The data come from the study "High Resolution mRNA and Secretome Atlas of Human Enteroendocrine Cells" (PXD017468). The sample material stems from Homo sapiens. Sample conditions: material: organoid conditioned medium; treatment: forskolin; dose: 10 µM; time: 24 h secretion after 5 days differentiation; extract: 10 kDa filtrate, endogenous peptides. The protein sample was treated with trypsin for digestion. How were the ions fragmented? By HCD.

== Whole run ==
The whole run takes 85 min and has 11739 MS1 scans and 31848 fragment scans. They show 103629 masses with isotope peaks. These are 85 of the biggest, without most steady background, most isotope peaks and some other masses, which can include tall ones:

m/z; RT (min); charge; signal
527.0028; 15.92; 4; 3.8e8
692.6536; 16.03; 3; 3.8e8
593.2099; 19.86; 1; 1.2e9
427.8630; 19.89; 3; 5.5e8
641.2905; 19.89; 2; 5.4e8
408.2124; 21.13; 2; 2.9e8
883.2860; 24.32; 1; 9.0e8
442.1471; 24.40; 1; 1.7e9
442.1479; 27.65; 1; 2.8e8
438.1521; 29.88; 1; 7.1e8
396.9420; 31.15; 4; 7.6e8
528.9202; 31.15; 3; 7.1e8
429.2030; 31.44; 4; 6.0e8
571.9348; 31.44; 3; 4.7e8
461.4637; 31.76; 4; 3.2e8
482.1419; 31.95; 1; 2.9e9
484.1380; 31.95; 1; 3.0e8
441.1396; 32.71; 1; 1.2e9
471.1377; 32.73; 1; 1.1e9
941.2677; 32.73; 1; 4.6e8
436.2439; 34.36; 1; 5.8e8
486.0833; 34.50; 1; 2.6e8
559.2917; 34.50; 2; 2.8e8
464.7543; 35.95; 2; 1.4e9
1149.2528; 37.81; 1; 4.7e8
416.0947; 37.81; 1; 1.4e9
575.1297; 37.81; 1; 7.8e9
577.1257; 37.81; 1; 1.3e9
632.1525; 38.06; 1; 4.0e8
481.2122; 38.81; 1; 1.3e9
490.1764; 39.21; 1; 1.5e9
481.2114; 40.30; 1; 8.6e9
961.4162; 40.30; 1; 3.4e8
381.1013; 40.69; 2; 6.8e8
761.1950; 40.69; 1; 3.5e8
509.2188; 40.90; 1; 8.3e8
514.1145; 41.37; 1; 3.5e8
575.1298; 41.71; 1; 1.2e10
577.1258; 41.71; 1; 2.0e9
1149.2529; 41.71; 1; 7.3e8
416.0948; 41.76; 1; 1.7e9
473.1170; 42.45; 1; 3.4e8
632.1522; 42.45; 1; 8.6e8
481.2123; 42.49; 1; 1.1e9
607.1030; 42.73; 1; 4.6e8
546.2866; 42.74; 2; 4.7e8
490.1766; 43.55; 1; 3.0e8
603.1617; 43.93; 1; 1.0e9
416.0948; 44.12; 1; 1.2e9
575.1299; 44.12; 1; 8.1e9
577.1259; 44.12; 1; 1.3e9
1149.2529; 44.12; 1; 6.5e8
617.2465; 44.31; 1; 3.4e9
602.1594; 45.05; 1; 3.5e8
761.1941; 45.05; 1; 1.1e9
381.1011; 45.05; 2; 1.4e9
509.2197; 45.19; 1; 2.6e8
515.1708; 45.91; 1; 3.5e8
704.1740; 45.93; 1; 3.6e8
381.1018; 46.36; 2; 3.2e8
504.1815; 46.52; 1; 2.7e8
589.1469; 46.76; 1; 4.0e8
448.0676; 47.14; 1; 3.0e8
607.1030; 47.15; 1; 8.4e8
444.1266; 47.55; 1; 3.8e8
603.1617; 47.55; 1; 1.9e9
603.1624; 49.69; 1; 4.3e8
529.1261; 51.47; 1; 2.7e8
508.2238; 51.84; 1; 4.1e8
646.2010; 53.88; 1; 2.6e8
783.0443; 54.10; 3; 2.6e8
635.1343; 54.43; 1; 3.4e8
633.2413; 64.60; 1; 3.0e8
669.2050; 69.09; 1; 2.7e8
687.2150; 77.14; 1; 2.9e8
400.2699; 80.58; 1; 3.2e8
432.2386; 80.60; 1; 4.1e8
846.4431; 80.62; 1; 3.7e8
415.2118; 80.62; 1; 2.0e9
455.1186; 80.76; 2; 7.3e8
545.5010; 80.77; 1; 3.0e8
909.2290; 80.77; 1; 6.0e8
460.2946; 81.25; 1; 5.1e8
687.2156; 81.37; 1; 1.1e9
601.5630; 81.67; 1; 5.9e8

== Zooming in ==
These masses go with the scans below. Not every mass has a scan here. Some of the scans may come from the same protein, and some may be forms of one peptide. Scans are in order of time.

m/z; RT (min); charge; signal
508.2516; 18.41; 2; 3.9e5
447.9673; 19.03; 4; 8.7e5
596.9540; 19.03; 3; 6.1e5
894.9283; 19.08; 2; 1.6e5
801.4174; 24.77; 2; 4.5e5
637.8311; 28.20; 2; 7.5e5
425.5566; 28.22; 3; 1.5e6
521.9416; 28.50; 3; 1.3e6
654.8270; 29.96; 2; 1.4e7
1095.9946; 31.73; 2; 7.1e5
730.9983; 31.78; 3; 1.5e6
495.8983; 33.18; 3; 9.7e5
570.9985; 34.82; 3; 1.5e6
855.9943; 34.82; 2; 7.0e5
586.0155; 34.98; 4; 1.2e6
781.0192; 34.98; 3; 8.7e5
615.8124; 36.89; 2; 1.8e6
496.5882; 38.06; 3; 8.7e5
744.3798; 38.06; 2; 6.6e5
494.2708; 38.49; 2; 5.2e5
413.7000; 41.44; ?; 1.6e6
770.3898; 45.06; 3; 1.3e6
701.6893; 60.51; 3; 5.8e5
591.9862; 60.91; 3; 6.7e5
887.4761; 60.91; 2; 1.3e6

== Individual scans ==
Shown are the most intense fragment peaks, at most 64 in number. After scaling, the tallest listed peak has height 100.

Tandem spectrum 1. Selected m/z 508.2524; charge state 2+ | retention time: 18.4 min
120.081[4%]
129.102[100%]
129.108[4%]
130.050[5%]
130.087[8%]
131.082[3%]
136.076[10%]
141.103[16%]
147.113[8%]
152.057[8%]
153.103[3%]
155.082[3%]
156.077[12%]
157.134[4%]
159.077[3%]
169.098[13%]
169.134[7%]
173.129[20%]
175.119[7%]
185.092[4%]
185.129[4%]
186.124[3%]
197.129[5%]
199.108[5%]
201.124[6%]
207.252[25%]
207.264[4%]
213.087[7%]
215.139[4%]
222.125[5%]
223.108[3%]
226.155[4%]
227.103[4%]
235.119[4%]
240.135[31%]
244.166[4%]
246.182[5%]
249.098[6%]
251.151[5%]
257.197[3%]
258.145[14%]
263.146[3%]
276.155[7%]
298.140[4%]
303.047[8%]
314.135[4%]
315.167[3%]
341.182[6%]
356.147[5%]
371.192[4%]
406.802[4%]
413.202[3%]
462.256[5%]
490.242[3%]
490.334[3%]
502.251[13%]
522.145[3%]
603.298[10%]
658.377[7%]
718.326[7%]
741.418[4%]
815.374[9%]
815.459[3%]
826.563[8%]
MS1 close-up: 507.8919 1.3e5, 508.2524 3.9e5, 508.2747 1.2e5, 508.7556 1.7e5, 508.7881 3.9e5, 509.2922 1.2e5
Peptide call: LSPDTPEEK, 0.99
Marked peaks:
y1-H2O+: 129.10
a2+: 173.13
y2-H2O+: 258.15
y4+: 502.25
y5+: 603.30
y7+: 815.37
y1+: 147.11
y1-NH3+: 130.09
y6+: 718.33
y2+: 276.16
b2+: 201.12
internal-PEE: 356.15
internal-PDT: 314.14
b4+: 413.20

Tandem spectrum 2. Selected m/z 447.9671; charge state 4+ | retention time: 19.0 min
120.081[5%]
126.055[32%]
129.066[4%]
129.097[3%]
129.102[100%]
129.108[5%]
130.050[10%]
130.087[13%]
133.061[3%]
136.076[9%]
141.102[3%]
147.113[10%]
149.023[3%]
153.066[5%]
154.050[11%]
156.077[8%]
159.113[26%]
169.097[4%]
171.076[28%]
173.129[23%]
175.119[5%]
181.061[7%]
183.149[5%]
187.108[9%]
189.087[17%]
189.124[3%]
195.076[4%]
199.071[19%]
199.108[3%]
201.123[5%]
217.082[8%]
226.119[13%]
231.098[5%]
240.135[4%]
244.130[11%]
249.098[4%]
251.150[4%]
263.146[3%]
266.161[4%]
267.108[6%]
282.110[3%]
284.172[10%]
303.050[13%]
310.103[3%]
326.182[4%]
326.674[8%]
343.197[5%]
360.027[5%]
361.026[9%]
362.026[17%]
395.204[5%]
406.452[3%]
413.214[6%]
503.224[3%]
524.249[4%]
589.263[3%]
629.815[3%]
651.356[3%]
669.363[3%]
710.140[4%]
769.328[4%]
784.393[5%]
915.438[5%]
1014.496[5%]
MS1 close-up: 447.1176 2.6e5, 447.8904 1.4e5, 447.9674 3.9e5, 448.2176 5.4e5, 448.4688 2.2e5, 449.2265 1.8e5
Peptide call: ESESVDKVMDQKEHK, 0.99
Marked peaks:
y1-H2O+: 129.10
b2-H2O+: 199.07
a2+: 189.09
y1-NH3+: 130.09
y1+: 147.11
y2+: 284.17
b2+: 217.08
y5-NH3++: 326.67
y3+: 413.21
y7+: 915.44
internal-VDK: 343.20
y6+: 784.39
y3-H2O+: 395.20
y8+: 1014.50
y5-H2O++: 326.18
y2-H2O+: 266.16
y5-H2O+: 651.36
y5+: 669.36
b9++: 503.22

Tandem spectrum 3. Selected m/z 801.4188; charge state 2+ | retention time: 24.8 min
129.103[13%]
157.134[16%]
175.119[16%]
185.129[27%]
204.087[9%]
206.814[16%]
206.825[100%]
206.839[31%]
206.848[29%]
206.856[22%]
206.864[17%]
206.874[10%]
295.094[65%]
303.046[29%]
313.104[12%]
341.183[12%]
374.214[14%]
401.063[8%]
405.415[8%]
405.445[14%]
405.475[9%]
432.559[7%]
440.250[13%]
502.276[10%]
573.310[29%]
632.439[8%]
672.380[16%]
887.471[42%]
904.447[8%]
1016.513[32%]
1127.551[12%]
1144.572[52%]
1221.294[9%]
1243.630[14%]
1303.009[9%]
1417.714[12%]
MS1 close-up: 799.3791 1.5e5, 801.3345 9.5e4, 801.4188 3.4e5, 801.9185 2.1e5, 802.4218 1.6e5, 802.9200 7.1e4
Peptide call: ALSSVQESQVAQQAR, 0.99
Marked peaks:
y10+: 1144.57
y8+: 887.47
y9+: 1016.51
y5+: 573.31
b2+: 185.13
a2+: 157.13
y1+: 175.12
y6+: 672.38
y3+: 374.21
y11+: 1243.63
b5-H2O+: 440.25
y10-NH3+: 1127.55
y13+: 1417.71
b4-H2O+: 341.18
y4+: 502.28

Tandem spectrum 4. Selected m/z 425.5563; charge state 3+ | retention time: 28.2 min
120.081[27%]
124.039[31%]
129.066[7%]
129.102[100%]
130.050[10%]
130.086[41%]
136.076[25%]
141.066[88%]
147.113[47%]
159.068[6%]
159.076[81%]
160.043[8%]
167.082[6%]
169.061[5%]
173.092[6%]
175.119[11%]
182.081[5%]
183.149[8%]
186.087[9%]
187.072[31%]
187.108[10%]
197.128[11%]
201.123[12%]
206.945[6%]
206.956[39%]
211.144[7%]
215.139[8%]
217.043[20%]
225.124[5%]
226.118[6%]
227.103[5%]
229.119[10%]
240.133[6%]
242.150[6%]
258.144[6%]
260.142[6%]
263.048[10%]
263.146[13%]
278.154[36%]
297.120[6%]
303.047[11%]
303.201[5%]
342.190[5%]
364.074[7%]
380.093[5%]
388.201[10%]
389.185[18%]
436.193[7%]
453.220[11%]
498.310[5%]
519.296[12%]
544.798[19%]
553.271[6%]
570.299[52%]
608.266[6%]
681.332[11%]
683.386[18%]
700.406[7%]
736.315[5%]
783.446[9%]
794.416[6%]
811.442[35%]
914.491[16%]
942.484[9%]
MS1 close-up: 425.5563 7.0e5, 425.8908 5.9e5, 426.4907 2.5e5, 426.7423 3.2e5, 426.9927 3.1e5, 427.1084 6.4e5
Peptide call: GEGQRIDIQMK, 0.85
Marked peaks:
y1-H2O+: 129.10
a2+: 159.08
y1+: 147.11
y1-NH3+: 130.09
y2+: 278.15
b2+: 187.07
y9++: 544.80
y3-NH3+: 389.19
y4+: 519.30
y3-H2O+: 388.20
y2-H2O+: 260.14
b2-H2O+: 169.06
internal-GQR: 342.19

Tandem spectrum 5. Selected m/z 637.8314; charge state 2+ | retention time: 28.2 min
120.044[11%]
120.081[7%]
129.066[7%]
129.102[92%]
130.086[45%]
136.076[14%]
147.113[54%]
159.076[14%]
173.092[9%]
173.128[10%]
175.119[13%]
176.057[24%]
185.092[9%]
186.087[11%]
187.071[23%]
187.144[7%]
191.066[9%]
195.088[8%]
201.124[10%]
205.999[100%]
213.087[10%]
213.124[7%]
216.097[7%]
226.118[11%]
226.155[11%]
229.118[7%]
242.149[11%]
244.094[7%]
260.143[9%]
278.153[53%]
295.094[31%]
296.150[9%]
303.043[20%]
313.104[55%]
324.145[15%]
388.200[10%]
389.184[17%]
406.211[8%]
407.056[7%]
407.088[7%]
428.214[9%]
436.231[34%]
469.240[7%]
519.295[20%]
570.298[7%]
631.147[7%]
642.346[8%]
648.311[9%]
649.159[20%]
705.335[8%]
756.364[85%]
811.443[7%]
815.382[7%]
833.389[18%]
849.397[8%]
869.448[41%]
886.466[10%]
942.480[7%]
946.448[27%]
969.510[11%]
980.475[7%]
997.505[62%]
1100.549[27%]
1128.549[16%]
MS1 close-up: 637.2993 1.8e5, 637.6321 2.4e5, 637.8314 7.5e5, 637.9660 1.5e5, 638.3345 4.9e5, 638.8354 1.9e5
The same neutral mass as scan 4, at another charge and at about the same time. Shared peaks include that scan's b2+, y1+, y2+ and y4+.
Peptide call: GEGQRIDIQMK, 0.99
Marked peaks:
y1-H2O+: 129.10
b7+: 756.36
b9+: 997.51
y1+: 147.11
y2+: 278.15
y1-NH3+: 130.09
b8+: 869.45
a10+: 1100.55
b2+: 187.07
y4+: 519.30
y3-NH3+: 389.18
b10+: 1128.55
a2+: 159.08
a9+: 969.51
y3-H2O+: 388.20
y2-H2O+: 260.14
y3+: 406.21
a3+: 216.10
b3+: 244.09
b9-NH3+: 980.48

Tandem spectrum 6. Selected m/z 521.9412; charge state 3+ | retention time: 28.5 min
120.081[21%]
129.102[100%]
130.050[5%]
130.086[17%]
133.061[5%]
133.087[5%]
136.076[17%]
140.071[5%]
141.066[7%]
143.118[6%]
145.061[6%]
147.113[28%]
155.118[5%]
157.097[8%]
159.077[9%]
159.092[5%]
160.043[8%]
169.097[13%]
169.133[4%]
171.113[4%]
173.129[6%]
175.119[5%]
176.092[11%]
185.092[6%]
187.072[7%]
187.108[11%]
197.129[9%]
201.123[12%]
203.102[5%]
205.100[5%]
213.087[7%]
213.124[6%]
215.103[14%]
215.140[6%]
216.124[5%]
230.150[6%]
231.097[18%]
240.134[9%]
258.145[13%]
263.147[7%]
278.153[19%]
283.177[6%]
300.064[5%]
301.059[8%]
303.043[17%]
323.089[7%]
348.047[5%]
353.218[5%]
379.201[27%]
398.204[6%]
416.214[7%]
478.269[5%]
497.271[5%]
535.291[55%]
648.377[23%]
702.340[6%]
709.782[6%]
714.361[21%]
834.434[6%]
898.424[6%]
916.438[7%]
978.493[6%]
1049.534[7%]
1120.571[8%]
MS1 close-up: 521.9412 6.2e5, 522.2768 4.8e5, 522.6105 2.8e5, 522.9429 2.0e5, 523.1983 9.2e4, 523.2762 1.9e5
Peptide call: VDTKAAGSGELGVTMK, 0.99
Marked peaks:
y1-H2O+: 129.10
y5+: 535.29
y1+: 147.11
y3+: 379.20
y6+: 648.38
y2+: 278.15
y1-NH3+: 130.09
b2+: 215.10
b5++: 258.15
a2+: 187.11
y12+: 1120.57
b10+: 916.44
y11+: 1049.53
internal-DTKA: 416.21
y10+: 978.49
b10-H2O+: 898.42
y8+: 834.43
y4+: 478.27
b5-H2O+: 497.27

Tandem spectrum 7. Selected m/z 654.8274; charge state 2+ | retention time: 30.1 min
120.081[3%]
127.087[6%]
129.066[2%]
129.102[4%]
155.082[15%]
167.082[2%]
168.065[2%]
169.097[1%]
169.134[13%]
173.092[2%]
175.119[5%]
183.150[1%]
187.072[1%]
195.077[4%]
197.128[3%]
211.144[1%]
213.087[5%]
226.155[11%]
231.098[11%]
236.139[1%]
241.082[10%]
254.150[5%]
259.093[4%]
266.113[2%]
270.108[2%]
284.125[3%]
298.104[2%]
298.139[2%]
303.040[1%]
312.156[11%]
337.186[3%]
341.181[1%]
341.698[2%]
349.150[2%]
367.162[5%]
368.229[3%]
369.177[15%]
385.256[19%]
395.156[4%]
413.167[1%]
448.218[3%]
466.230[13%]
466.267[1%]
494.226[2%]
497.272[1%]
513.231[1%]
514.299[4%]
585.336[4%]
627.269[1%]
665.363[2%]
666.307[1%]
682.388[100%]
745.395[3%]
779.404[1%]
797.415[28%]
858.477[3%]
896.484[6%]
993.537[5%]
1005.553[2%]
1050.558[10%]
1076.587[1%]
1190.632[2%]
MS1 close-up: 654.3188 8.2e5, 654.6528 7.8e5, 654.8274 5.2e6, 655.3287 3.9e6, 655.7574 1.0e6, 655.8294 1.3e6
Peptide call: EEGPVDPAEPIR, 0.99
Marked peaks:
y6+: 682.39
y7+: 797.42
y3+: 385.26
internal-GP: 155.08
internal-GPVD: 369.18
internal-PV-CO: 169.13
internal-PVD: 312.16
a2+: 231.10
b2-H2O+: 241.08
y10+: 1050.56
internal-GP-CO: 127.09
y8+: 896.48
internal-GPV: 254.15
y9+: 993.54
internal-DP: 213.09
y1+: 175.12
y4+: 514.30
b4-H2O+: 395.16
y5+: 585.34
b2+: 259.09
internal-EGP: 284.13
y3-NH3+: 368.23
internal-PV: 197.13
b5-H2O+: 494.23
internal-PAE: 298.14
b3-H2O+: 298.10
y6++: 341.70
internal-EGP-H2O: 266.11
y6-NH3+: 665.36
y9++: 497.27
internal-PI-CO: 183.15
y7-H2O+: 779.40
internal-EG: 187.07
internal-PI: 211.14
internal-PA: 169.10
b4+: 413.17

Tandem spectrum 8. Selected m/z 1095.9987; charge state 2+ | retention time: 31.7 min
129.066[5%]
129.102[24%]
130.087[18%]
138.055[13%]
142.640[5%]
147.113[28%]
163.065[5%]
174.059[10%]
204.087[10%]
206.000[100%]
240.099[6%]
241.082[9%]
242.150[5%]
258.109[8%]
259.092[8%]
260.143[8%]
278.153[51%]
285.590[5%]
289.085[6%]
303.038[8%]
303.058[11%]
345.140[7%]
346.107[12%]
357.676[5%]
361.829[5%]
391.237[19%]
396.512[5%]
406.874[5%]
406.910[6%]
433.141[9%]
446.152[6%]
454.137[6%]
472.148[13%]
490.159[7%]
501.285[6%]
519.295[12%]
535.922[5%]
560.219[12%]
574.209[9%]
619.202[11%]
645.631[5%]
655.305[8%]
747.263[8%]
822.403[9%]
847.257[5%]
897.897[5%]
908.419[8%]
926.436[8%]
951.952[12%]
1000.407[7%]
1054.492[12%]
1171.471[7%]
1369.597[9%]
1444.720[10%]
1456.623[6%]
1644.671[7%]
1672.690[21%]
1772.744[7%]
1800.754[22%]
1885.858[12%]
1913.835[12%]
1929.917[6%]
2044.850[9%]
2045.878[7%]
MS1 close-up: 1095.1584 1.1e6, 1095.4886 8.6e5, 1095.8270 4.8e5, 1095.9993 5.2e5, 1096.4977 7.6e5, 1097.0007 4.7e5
Peptide call: (ac)-MDGSGEQPRGGGPTSSEQIMK, 0.99
Marked peaks:
y2+: 278.15
y1+: 147.11
y1-H2O+: 129.10
b18+: 1800.75
b17+: 1672.69
y3+: 391.24
y1-NH3+: 130.09
b5-H2O+: 472.15
y19++: 951.95
b3+: 346.11
y4+: 519.30
y19-NH3+: 1885.86
b19+: 1913.84
b6+: 619.20
y14+: 1444.72
b1+: 174.06
b4+: 433.14
y7+: 822.40
b14+: 1369.60
b20+: 2044.85
y2-H2O+: 260.14
b7+: 747.26
internal-EQ: 258.11
b5+: 490.16
b9+: 1000.41
a18+: 1772.74
internal-SEQ: 345.14
b12+: 1171.47
b2+: 289.09
internal-EQ-H2O: 240.10
y4-H2O+: 501.29
b15+: 1456.62
internal-QI: 242.15

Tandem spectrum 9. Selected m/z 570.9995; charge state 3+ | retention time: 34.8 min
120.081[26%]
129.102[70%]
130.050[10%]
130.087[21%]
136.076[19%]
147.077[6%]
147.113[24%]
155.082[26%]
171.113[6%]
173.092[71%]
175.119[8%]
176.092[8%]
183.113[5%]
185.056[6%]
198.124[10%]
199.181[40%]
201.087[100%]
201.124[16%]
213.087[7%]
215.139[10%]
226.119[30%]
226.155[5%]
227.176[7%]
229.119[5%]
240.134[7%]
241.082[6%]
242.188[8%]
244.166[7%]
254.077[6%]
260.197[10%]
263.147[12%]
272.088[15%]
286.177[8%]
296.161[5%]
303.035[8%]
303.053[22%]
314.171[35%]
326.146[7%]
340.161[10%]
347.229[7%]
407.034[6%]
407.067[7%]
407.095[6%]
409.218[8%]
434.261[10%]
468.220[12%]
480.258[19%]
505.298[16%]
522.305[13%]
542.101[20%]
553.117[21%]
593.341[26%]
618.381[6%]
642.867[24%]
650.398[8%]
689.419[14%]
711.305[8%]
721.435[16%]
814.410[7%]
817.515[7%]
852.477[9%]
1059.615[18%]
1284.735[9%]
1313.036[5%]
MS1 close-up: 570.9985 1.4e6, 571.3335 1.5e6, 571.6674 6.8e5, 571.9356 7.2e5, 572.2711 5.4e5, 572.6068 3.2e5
Peptide call: AEIIPQNQKAIASSLK, 0.99
Marked peaks:
b2+: 201.09
a2+: 173.09
y1-H2O+: 129.10
b3+: 314.17
y1+: 147.11
y12++: 642.87
y1-NH3+: 130.09
y10+: 1059.62
y5+: 505.30
y7+: 689.42
internal-PQNQ: 468.22
y2+: 260.20
y4+: 434.26
internal-PQN: 340.16
y12+: 1284.74
a3+: 286.18
y2-H2O+: 242.19
y3+: 347.23
y8+: 817.52
y6+: 618.38
b3-H2O+: 296.16

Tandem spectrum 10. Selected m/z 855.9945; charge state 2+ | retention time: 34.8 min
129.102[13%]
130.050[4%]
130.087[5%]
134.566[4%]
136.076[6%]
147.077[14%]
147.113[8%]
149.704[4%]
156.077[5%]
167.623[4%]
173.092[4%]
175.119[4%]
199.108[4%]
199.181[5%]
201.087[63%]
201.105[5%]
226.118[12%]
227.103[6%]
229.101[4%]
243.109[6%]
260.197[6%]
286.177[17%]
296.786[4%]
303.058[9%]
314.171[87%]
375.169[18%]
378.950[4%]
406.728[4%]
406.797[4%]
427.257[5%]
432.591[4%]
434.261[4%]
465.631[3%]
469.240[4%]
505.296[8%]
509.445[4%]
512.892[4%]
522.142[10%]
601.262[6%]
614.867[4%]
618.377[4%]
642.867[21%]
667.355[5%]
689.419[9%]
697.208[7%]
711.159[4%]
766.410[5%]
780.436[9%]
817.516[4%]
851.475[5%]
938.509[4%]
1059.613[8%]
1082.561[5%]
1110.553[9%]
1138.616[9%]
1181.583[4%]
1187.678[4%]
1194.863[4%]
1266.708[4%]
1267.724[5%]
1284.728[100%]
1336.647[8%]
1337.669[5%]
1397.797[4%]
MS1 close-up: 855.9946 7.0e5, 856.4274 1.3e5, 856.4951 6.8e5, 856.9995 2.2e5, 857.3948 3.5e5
The same neutral mass as scan 9, at another charge and at about the same time. Recurring here: scan 9's y4+, y5+, y6+, y7+, y8+, y10+, y12+ and y12++.
Peptide call: AEIIPQNQKAIASSLK, 0.99
Marked peaks:
y12+: 1284.73
b3+: 314.17
b2+: 201.09
y12++: 642.87
a3+: 286.18
y1-H2O+: 129.10
internal-PQ: 226.12
y7+: 689.42
y10+: 1059.61
y1+: 147.11
y5+: 505.30
internal-QN: 243.11
y2+: 260.20
y1-NH3+: 130.09
b7+: 766.41
b4+: 427.26
internal-PQNQKA: 667.36
y12-H2O+: 1266.71
y11+: 1187.68
a2+: 173.09
y6+: 618.38
y4+: 434.26
y8+: 817.52

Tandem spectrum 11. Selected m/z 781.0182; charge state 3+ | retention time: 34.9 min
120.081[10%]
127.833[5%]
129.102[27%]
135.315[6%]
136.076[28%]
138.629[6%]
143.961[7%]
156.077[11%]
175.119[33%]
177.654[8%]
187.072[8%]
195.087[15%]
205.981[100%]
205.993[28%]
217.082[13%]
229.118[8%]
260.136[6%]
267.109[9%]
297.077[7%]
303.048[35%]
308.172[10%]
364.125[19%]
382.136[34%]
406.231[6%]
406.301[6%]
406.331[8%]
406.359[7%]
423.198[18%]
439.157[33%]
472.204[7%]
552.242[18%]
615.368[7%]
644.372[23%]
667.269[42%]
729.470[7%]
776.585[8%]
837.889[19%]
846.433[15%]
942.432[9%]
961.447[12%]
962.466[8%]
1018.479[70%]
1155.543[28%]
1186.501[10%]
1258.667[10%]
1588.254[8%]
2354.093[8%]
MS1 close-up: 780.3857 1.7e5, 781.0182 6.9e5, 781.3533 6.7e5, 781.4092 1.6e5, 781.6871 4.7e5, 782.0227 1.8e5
Peptide call: DEHGIDPTGTYHGDSDLQLDR, 0.99
Marked peaks:
y9+: 1018.48
b6+: 667.27
b3+: 382.14
y1+: 175.12
b4+: 439.16
Imm-Y: 136.08
y10+: 1155.54
y5+: 644.37
b3-H2O+: 364.13
y15++: 837.89
b5+: 552.24
internal-HGID: 423.20
internal-HG: 195.09
y7+: 846.43
a2+: 217.08
internal-HGI: 308.17
b11+: 1186.50
internal-EH: 267.11
internal-ID: 229.12

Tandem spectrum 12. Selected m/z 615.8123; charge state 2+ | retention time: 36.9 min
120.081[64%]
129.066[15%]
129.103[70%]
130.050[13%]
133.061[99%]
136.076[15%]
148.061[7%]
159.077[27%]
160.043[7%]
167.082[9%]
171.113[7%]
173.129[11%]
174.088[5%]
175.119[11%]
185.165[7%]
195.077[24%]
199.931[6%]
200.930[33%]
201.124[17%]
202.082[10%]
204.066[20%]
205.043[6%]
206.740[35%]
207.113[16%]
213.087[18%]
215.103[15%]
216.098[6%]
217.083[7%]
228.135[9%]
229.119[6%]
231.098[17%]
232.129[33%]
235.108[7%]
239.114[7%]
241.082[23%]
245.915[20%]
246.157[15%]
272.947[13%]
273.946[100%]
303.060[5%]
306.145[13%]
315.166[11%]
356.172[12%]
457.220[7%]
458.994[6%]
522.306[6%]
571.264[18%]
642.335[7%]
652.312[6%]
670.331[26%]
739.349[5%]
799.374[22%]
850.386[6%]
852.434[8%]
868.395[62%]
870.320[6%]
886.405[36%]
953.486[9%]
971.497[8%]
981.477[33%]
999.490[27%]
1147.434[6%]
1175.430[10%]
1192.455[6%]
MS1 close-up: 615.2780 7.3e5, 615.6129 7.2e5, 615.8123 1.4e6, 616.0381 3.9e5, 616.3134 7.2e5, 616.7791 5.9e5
Peptide call: FAHTNVESLVN, 0.99
Marked peaks:
y1+: 133.06
Imm-F: 120.08
b8-H2O+: 868.40
b8+: 886.41
y2+: 232.13
b9-H2O+: 981.48
b9+: 999.49
b6+: 670.33
b7+: 799.37
b5+: 571.26
y2-NH3+: 215.10
b3+: 356.17
internal-TNV: 315.17
a9+: 971.50
a6+: 642.34
b4+: 457.22

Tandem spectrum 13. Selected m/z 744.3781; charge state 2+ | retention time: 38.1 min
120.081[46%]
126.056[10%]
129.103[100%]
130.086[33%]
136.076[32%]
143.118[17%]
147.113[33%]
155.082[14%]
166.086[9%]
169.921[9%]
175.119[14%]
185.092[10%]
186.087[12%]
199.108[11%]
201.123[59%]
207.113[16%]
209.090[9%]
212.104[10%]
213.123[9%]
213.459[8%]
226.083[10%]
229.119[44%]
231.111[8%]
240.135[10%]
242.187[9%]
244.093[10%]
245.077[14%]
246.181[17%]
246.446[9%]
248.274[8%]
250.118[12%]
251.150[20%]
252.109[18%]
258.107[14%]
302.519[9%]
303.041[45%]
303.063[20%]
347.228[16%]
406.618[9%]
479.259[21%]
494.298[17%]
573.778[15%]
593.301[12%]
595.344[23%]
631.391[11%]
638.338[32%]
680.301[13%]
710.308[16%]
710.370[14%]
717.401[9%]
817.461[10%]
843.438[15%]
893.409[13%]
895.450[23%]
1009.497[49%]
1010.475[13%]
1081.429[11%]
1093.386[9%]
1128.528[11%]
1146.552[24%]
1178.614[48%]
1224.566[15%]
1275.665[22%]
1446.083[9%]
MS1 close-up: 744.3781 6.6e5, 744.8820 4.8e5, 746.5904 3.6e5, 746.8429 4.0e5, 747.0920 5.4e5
Peptide call: DIIHNANDTFTVK, 0.99
Marked peaks:
y1-H2O+: 129.10
a2+: 201.12
y9+: 1009.50
Imm-F: 120.08
b2+: 229.12
y1-NH3+: 130.09
y1+: 147.11
y10+: 1146.55
y5+: 595.34
y8+: 895.45
b4+: 479.26
y4+: 494.30
y2+: 246.18
y3+: 347.23
b11-H2O+: 1224.57
y10++: 573.78
y6+: 710.37
b8+: 893.41
b5+: 593.30
y10-H2O+: 1128.53

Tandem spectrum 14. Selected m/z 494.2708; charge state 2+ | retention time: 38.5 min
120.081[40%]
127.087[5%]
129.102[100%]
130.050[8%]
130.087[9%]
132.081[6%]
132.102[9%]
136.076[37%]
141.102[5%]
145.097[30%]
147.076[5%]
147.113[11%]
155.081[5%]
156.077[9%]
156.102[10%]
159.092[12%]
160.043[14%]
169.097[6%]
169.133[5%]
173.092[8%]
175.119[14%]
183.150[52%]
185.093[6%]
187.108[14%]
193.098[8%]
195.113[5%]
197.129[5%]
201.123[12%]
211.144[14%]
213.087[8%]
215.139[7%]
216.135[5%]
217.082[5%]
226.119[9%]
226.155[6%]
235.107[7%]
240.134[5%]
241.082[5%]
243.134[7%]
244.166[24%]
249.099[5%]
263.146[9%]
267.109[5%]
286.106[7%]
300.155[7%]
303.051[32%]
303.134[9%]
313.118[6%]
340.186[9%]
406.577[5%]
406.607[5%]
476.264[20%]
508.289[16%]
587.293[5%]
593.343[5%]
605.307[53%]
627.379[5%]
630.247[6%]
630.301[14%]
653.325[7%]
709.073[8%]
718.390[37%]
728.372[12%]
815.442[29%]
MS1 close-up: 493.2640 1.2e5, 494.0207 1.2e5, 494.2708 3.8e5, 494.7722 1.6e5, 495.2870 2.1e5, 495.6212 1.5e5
Peptide call: TAPLEIGMR, 0.99
Marked peaks:
y5+: 605.31
y6+: 718.39
a2+: 145.10
y7+: 815.44
y4+: 476.26
y1+: 175.12
internal-PLE: 340.19
b2+: 173.09
internal-EIG: 300.16
b2-H2O+: 155.08
y5-H2O+: 587.29

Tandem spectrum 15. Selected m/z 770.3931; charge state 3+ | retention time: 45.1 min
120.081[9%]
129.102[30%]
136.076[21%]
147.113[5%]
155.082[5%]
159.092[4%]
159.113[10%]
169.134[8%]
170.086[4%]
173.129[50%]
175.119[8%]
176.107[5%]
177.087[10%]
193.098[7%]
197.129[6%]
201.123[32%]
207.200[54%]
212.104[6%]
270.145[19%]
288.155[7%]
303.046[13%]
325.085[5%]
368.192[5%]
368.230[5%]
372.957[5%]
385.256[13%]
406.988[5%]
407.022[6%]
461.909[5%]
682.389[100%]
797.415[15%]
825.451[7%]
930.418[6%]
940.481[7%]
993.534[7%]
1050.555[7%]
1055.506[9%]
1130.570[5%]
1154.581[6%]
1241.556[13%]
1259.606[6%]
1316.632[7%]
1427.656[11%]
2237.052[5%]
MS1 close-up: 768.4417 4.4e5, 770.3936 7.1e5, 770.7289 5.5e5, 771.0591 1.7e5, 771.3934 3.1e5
Compared with scan 7, this peptide measures about 1000.52 Da heavier. Shared peaks include scan 7's y1+, y3+, y6+, y7+, y9+ and y10+. Moved by the same mass: that scan's b2+ to 1259.61 (b11+ here).
Peptide call: SLSVWQRSGEEGPVDPAEPIR, 0.90
Marked peaks:
y6+: 682.39
a2+: 173.13
b2+: 201.12
b3-H2O+: 270.15
y7+: 797.42
y3+: 385.26
y1+: 175.12
internal-PV-CO: 169.13
y9+: 993.53
y10+: 1050.56
b3+: 288.16
b12+: 1316.63
internal-PV: 197.13
b11+: 1259.61
y3-NH3+: 368.23
internal-GP: 155.08
b10+: 1130.57
Imm-W: 159.09

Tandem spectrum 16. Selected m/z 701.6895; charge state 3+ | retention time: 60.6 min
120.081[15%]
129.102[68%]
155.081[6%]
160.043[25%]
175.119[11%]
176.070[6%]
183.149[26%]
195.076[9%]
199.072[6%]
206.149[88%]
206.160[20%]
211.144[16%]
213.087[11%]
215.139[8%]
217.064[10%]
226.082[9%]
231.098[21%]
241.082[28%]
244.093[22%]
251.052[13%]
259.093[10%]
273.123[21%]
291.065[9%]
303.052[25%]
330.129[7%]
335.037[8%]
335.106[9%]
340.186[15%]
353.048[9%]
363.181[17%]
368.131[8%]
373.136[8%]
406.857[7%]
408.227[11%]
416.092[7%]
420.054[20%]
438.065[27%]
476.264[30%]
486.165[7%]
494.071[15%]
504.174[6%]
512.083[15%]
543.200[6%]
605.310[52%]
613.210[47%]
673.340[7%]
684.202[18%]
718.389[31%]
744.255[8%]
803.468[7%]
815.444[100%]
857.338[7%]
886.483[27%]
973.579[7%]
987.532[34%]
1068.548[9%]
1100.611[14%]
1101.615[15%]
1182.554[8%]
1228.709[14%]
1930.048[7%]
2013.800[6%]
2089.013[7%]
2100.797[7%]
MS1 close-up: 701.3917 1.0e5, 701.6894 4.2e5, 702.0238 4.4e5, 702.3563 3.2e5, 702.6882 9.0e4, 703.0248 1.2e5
Compared with scan 14, this peptide measures about 1115.52 Da heavier. Shared peaks include that scan's y1+, y4+, y5+, y6+ and y7+.
Peptide call: EEENEMIKLTAPLEIGMR, 0.99
Marked peaks:
y7+: 815.44
y5+: 605.31
b5-H2O+: 613.21
y9+: 987.53
y6+: 718.39
y4+: 476.26
b2-H2O+: 241.08
y8+: 886.48
internal-PL-CO: 183.15
internal-EN: 244.09
a2+: 231.10
y3+: 363.18
internal-PL: 211.14
y10+ isotope: 1101.62
internal-PLE: 340.19
y11+: 1228.71
y10+: 1100.61
y1+: 175.12
y7++: 408.23
b2+: 259.09
internal-EN-H2O: 226.08
internal-EEN: 373.14
internal-LT: 215.14
b6-H2O+: 744.26
b7-H2O+: 857.34
internal-ENEM: 504.17

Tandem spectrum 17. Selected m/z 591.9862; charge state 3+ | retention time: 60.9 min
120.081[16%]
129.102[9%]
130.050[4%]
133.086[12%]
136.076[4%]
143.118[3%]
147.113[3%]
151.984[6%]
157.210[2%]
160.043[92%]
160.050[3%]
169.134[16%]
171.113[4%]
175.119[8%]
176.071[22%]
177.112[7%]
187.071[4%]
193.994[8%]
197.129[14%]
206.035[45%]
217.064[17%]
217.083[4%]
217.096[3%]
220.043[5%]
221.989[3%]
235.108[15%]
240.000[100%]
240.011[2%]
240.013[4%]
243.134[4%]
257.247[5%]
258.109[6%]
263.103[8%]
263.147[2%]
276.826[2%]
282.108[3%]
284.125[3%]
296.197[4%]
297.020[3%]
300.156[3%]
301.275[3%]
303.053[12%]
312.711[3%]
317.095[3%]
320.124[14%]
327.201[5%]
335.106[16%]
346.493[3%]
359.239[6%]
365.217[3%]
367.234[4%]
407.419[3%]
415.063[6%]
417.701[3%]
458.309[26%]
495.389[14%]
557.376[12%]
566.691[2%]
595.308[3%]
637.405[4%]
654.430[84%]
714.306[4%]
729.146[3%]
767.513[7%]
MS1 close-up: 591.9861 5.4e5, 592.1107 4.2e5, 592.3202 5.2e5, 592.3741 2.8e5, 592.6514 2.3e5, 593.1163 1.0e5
Peptide call: DFGLESTAGEIPVVAIR, 0.99
Marked peaks:
y6+: 654.43
y4+: 458.31
Imm-F: 120.08
a2+: 235.11
b3+: 320.12
y5+: 557.38
y1+: 175.12
b2+: 263.10
y7+: 767.51
internal-AGE: 258.11
y3+: 359.24
internal-PVVA: 367.23
y6-NH3+: 637.41
internal-PVV: 296.20
internal-GLE: 300.16

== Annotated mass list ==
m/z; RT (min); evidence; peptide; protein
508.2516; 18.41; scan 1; LSPDTPEEK; HNRNPD
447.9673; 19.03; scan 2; ESESVDKVMDQKEHK; HNRNPD
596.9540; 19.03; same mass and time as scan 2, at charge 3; ESESVDKVMDQKEHK; HNRNPD
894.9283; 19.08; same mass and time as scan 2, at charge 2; ESESVDKVMDQKEHK; HNRNPD
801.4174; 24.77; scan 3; ALSSVQESQVAQQAR; APOC3
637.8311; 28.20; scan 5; GEGQRIDIQMK; FLNB
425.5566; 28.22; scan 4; GEGQRIDIQMK; FLNB
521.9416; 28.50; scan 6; VDTKAAGSGELGVTMK; FLNB
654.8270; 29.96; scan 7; EEGPVDPAEPIR; MLN
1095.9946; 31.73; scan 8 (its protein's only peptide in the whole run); (ac)-MDGSGEQPRGGGPTSSEQIMK; BAX (rests on one peptide)
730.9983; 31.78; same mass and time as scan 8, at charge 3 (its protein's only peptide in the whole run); (ac)-MDGSGEQPRGGGPTSSEQIMK; BAX (rests on one peptide)
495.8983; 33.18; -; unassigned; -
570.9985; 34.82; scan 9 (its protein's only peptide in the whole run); AEIIPQNQKAIASSLK; ATP5PD (rests on one peptide)
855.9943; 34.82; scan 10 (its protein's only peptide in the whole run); AEIIPQNQKAIASSLK; ATP5PD (rests on one peptide)
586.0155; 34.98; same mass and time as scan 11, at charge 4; DEHGIDPTGTYHGDSDLQLDR; TUBB
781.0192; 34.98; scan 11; DEHGIDPTGTYHGDSDLQLDR; TUBB
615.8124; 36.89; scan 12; FAHTNVESLVN; PDIA3
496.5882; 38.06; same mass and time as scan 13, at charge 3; DIIHNANDTFTVK; FLNB
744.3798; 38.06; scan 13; DIIHNANDTFTVK; FLNB
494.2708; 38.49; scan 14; TAPLEIGMR; MLN
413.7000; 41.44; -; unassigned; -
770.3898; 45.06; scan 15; SLSVWQRSGEEGPVDPAEPIR; MLN
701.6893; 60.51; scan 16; EEENEMIKLTAPLEIGMR; MLN
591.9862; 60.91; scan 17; DFGLESTAGEIPVVAIR; PDIA3
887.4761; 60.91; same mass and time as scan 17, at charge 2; DFGLESTAGEIPVVAIR; PDIA3

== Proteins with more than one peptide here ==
- Scans 1 and 2: 2 peptides of Heterogeneous nuclear ribonucleoprotein D0 (HNRNPD, Q14103). These scans cover residues 147-161 and 189-197 of its 355 residues.
- Scans 4, 5, 6 and 13: 3 peptides of Filamin-B (FLNB, O75369). These scans cover residues 477-492, 687-697 and 798-810 of its 2602 residues.
- Scans 7, 14, 15 and 16: 4 peptides of Promotilin (MLN, P12872). These scans cover residues 50-88 of its 115 residues.
- Scans 12 and 17: 2 peptides of Protein disulfide-isomerase A3 (PDIA3, P30101). These scans cover residues 184-194 and 313-329 of its 505 residues.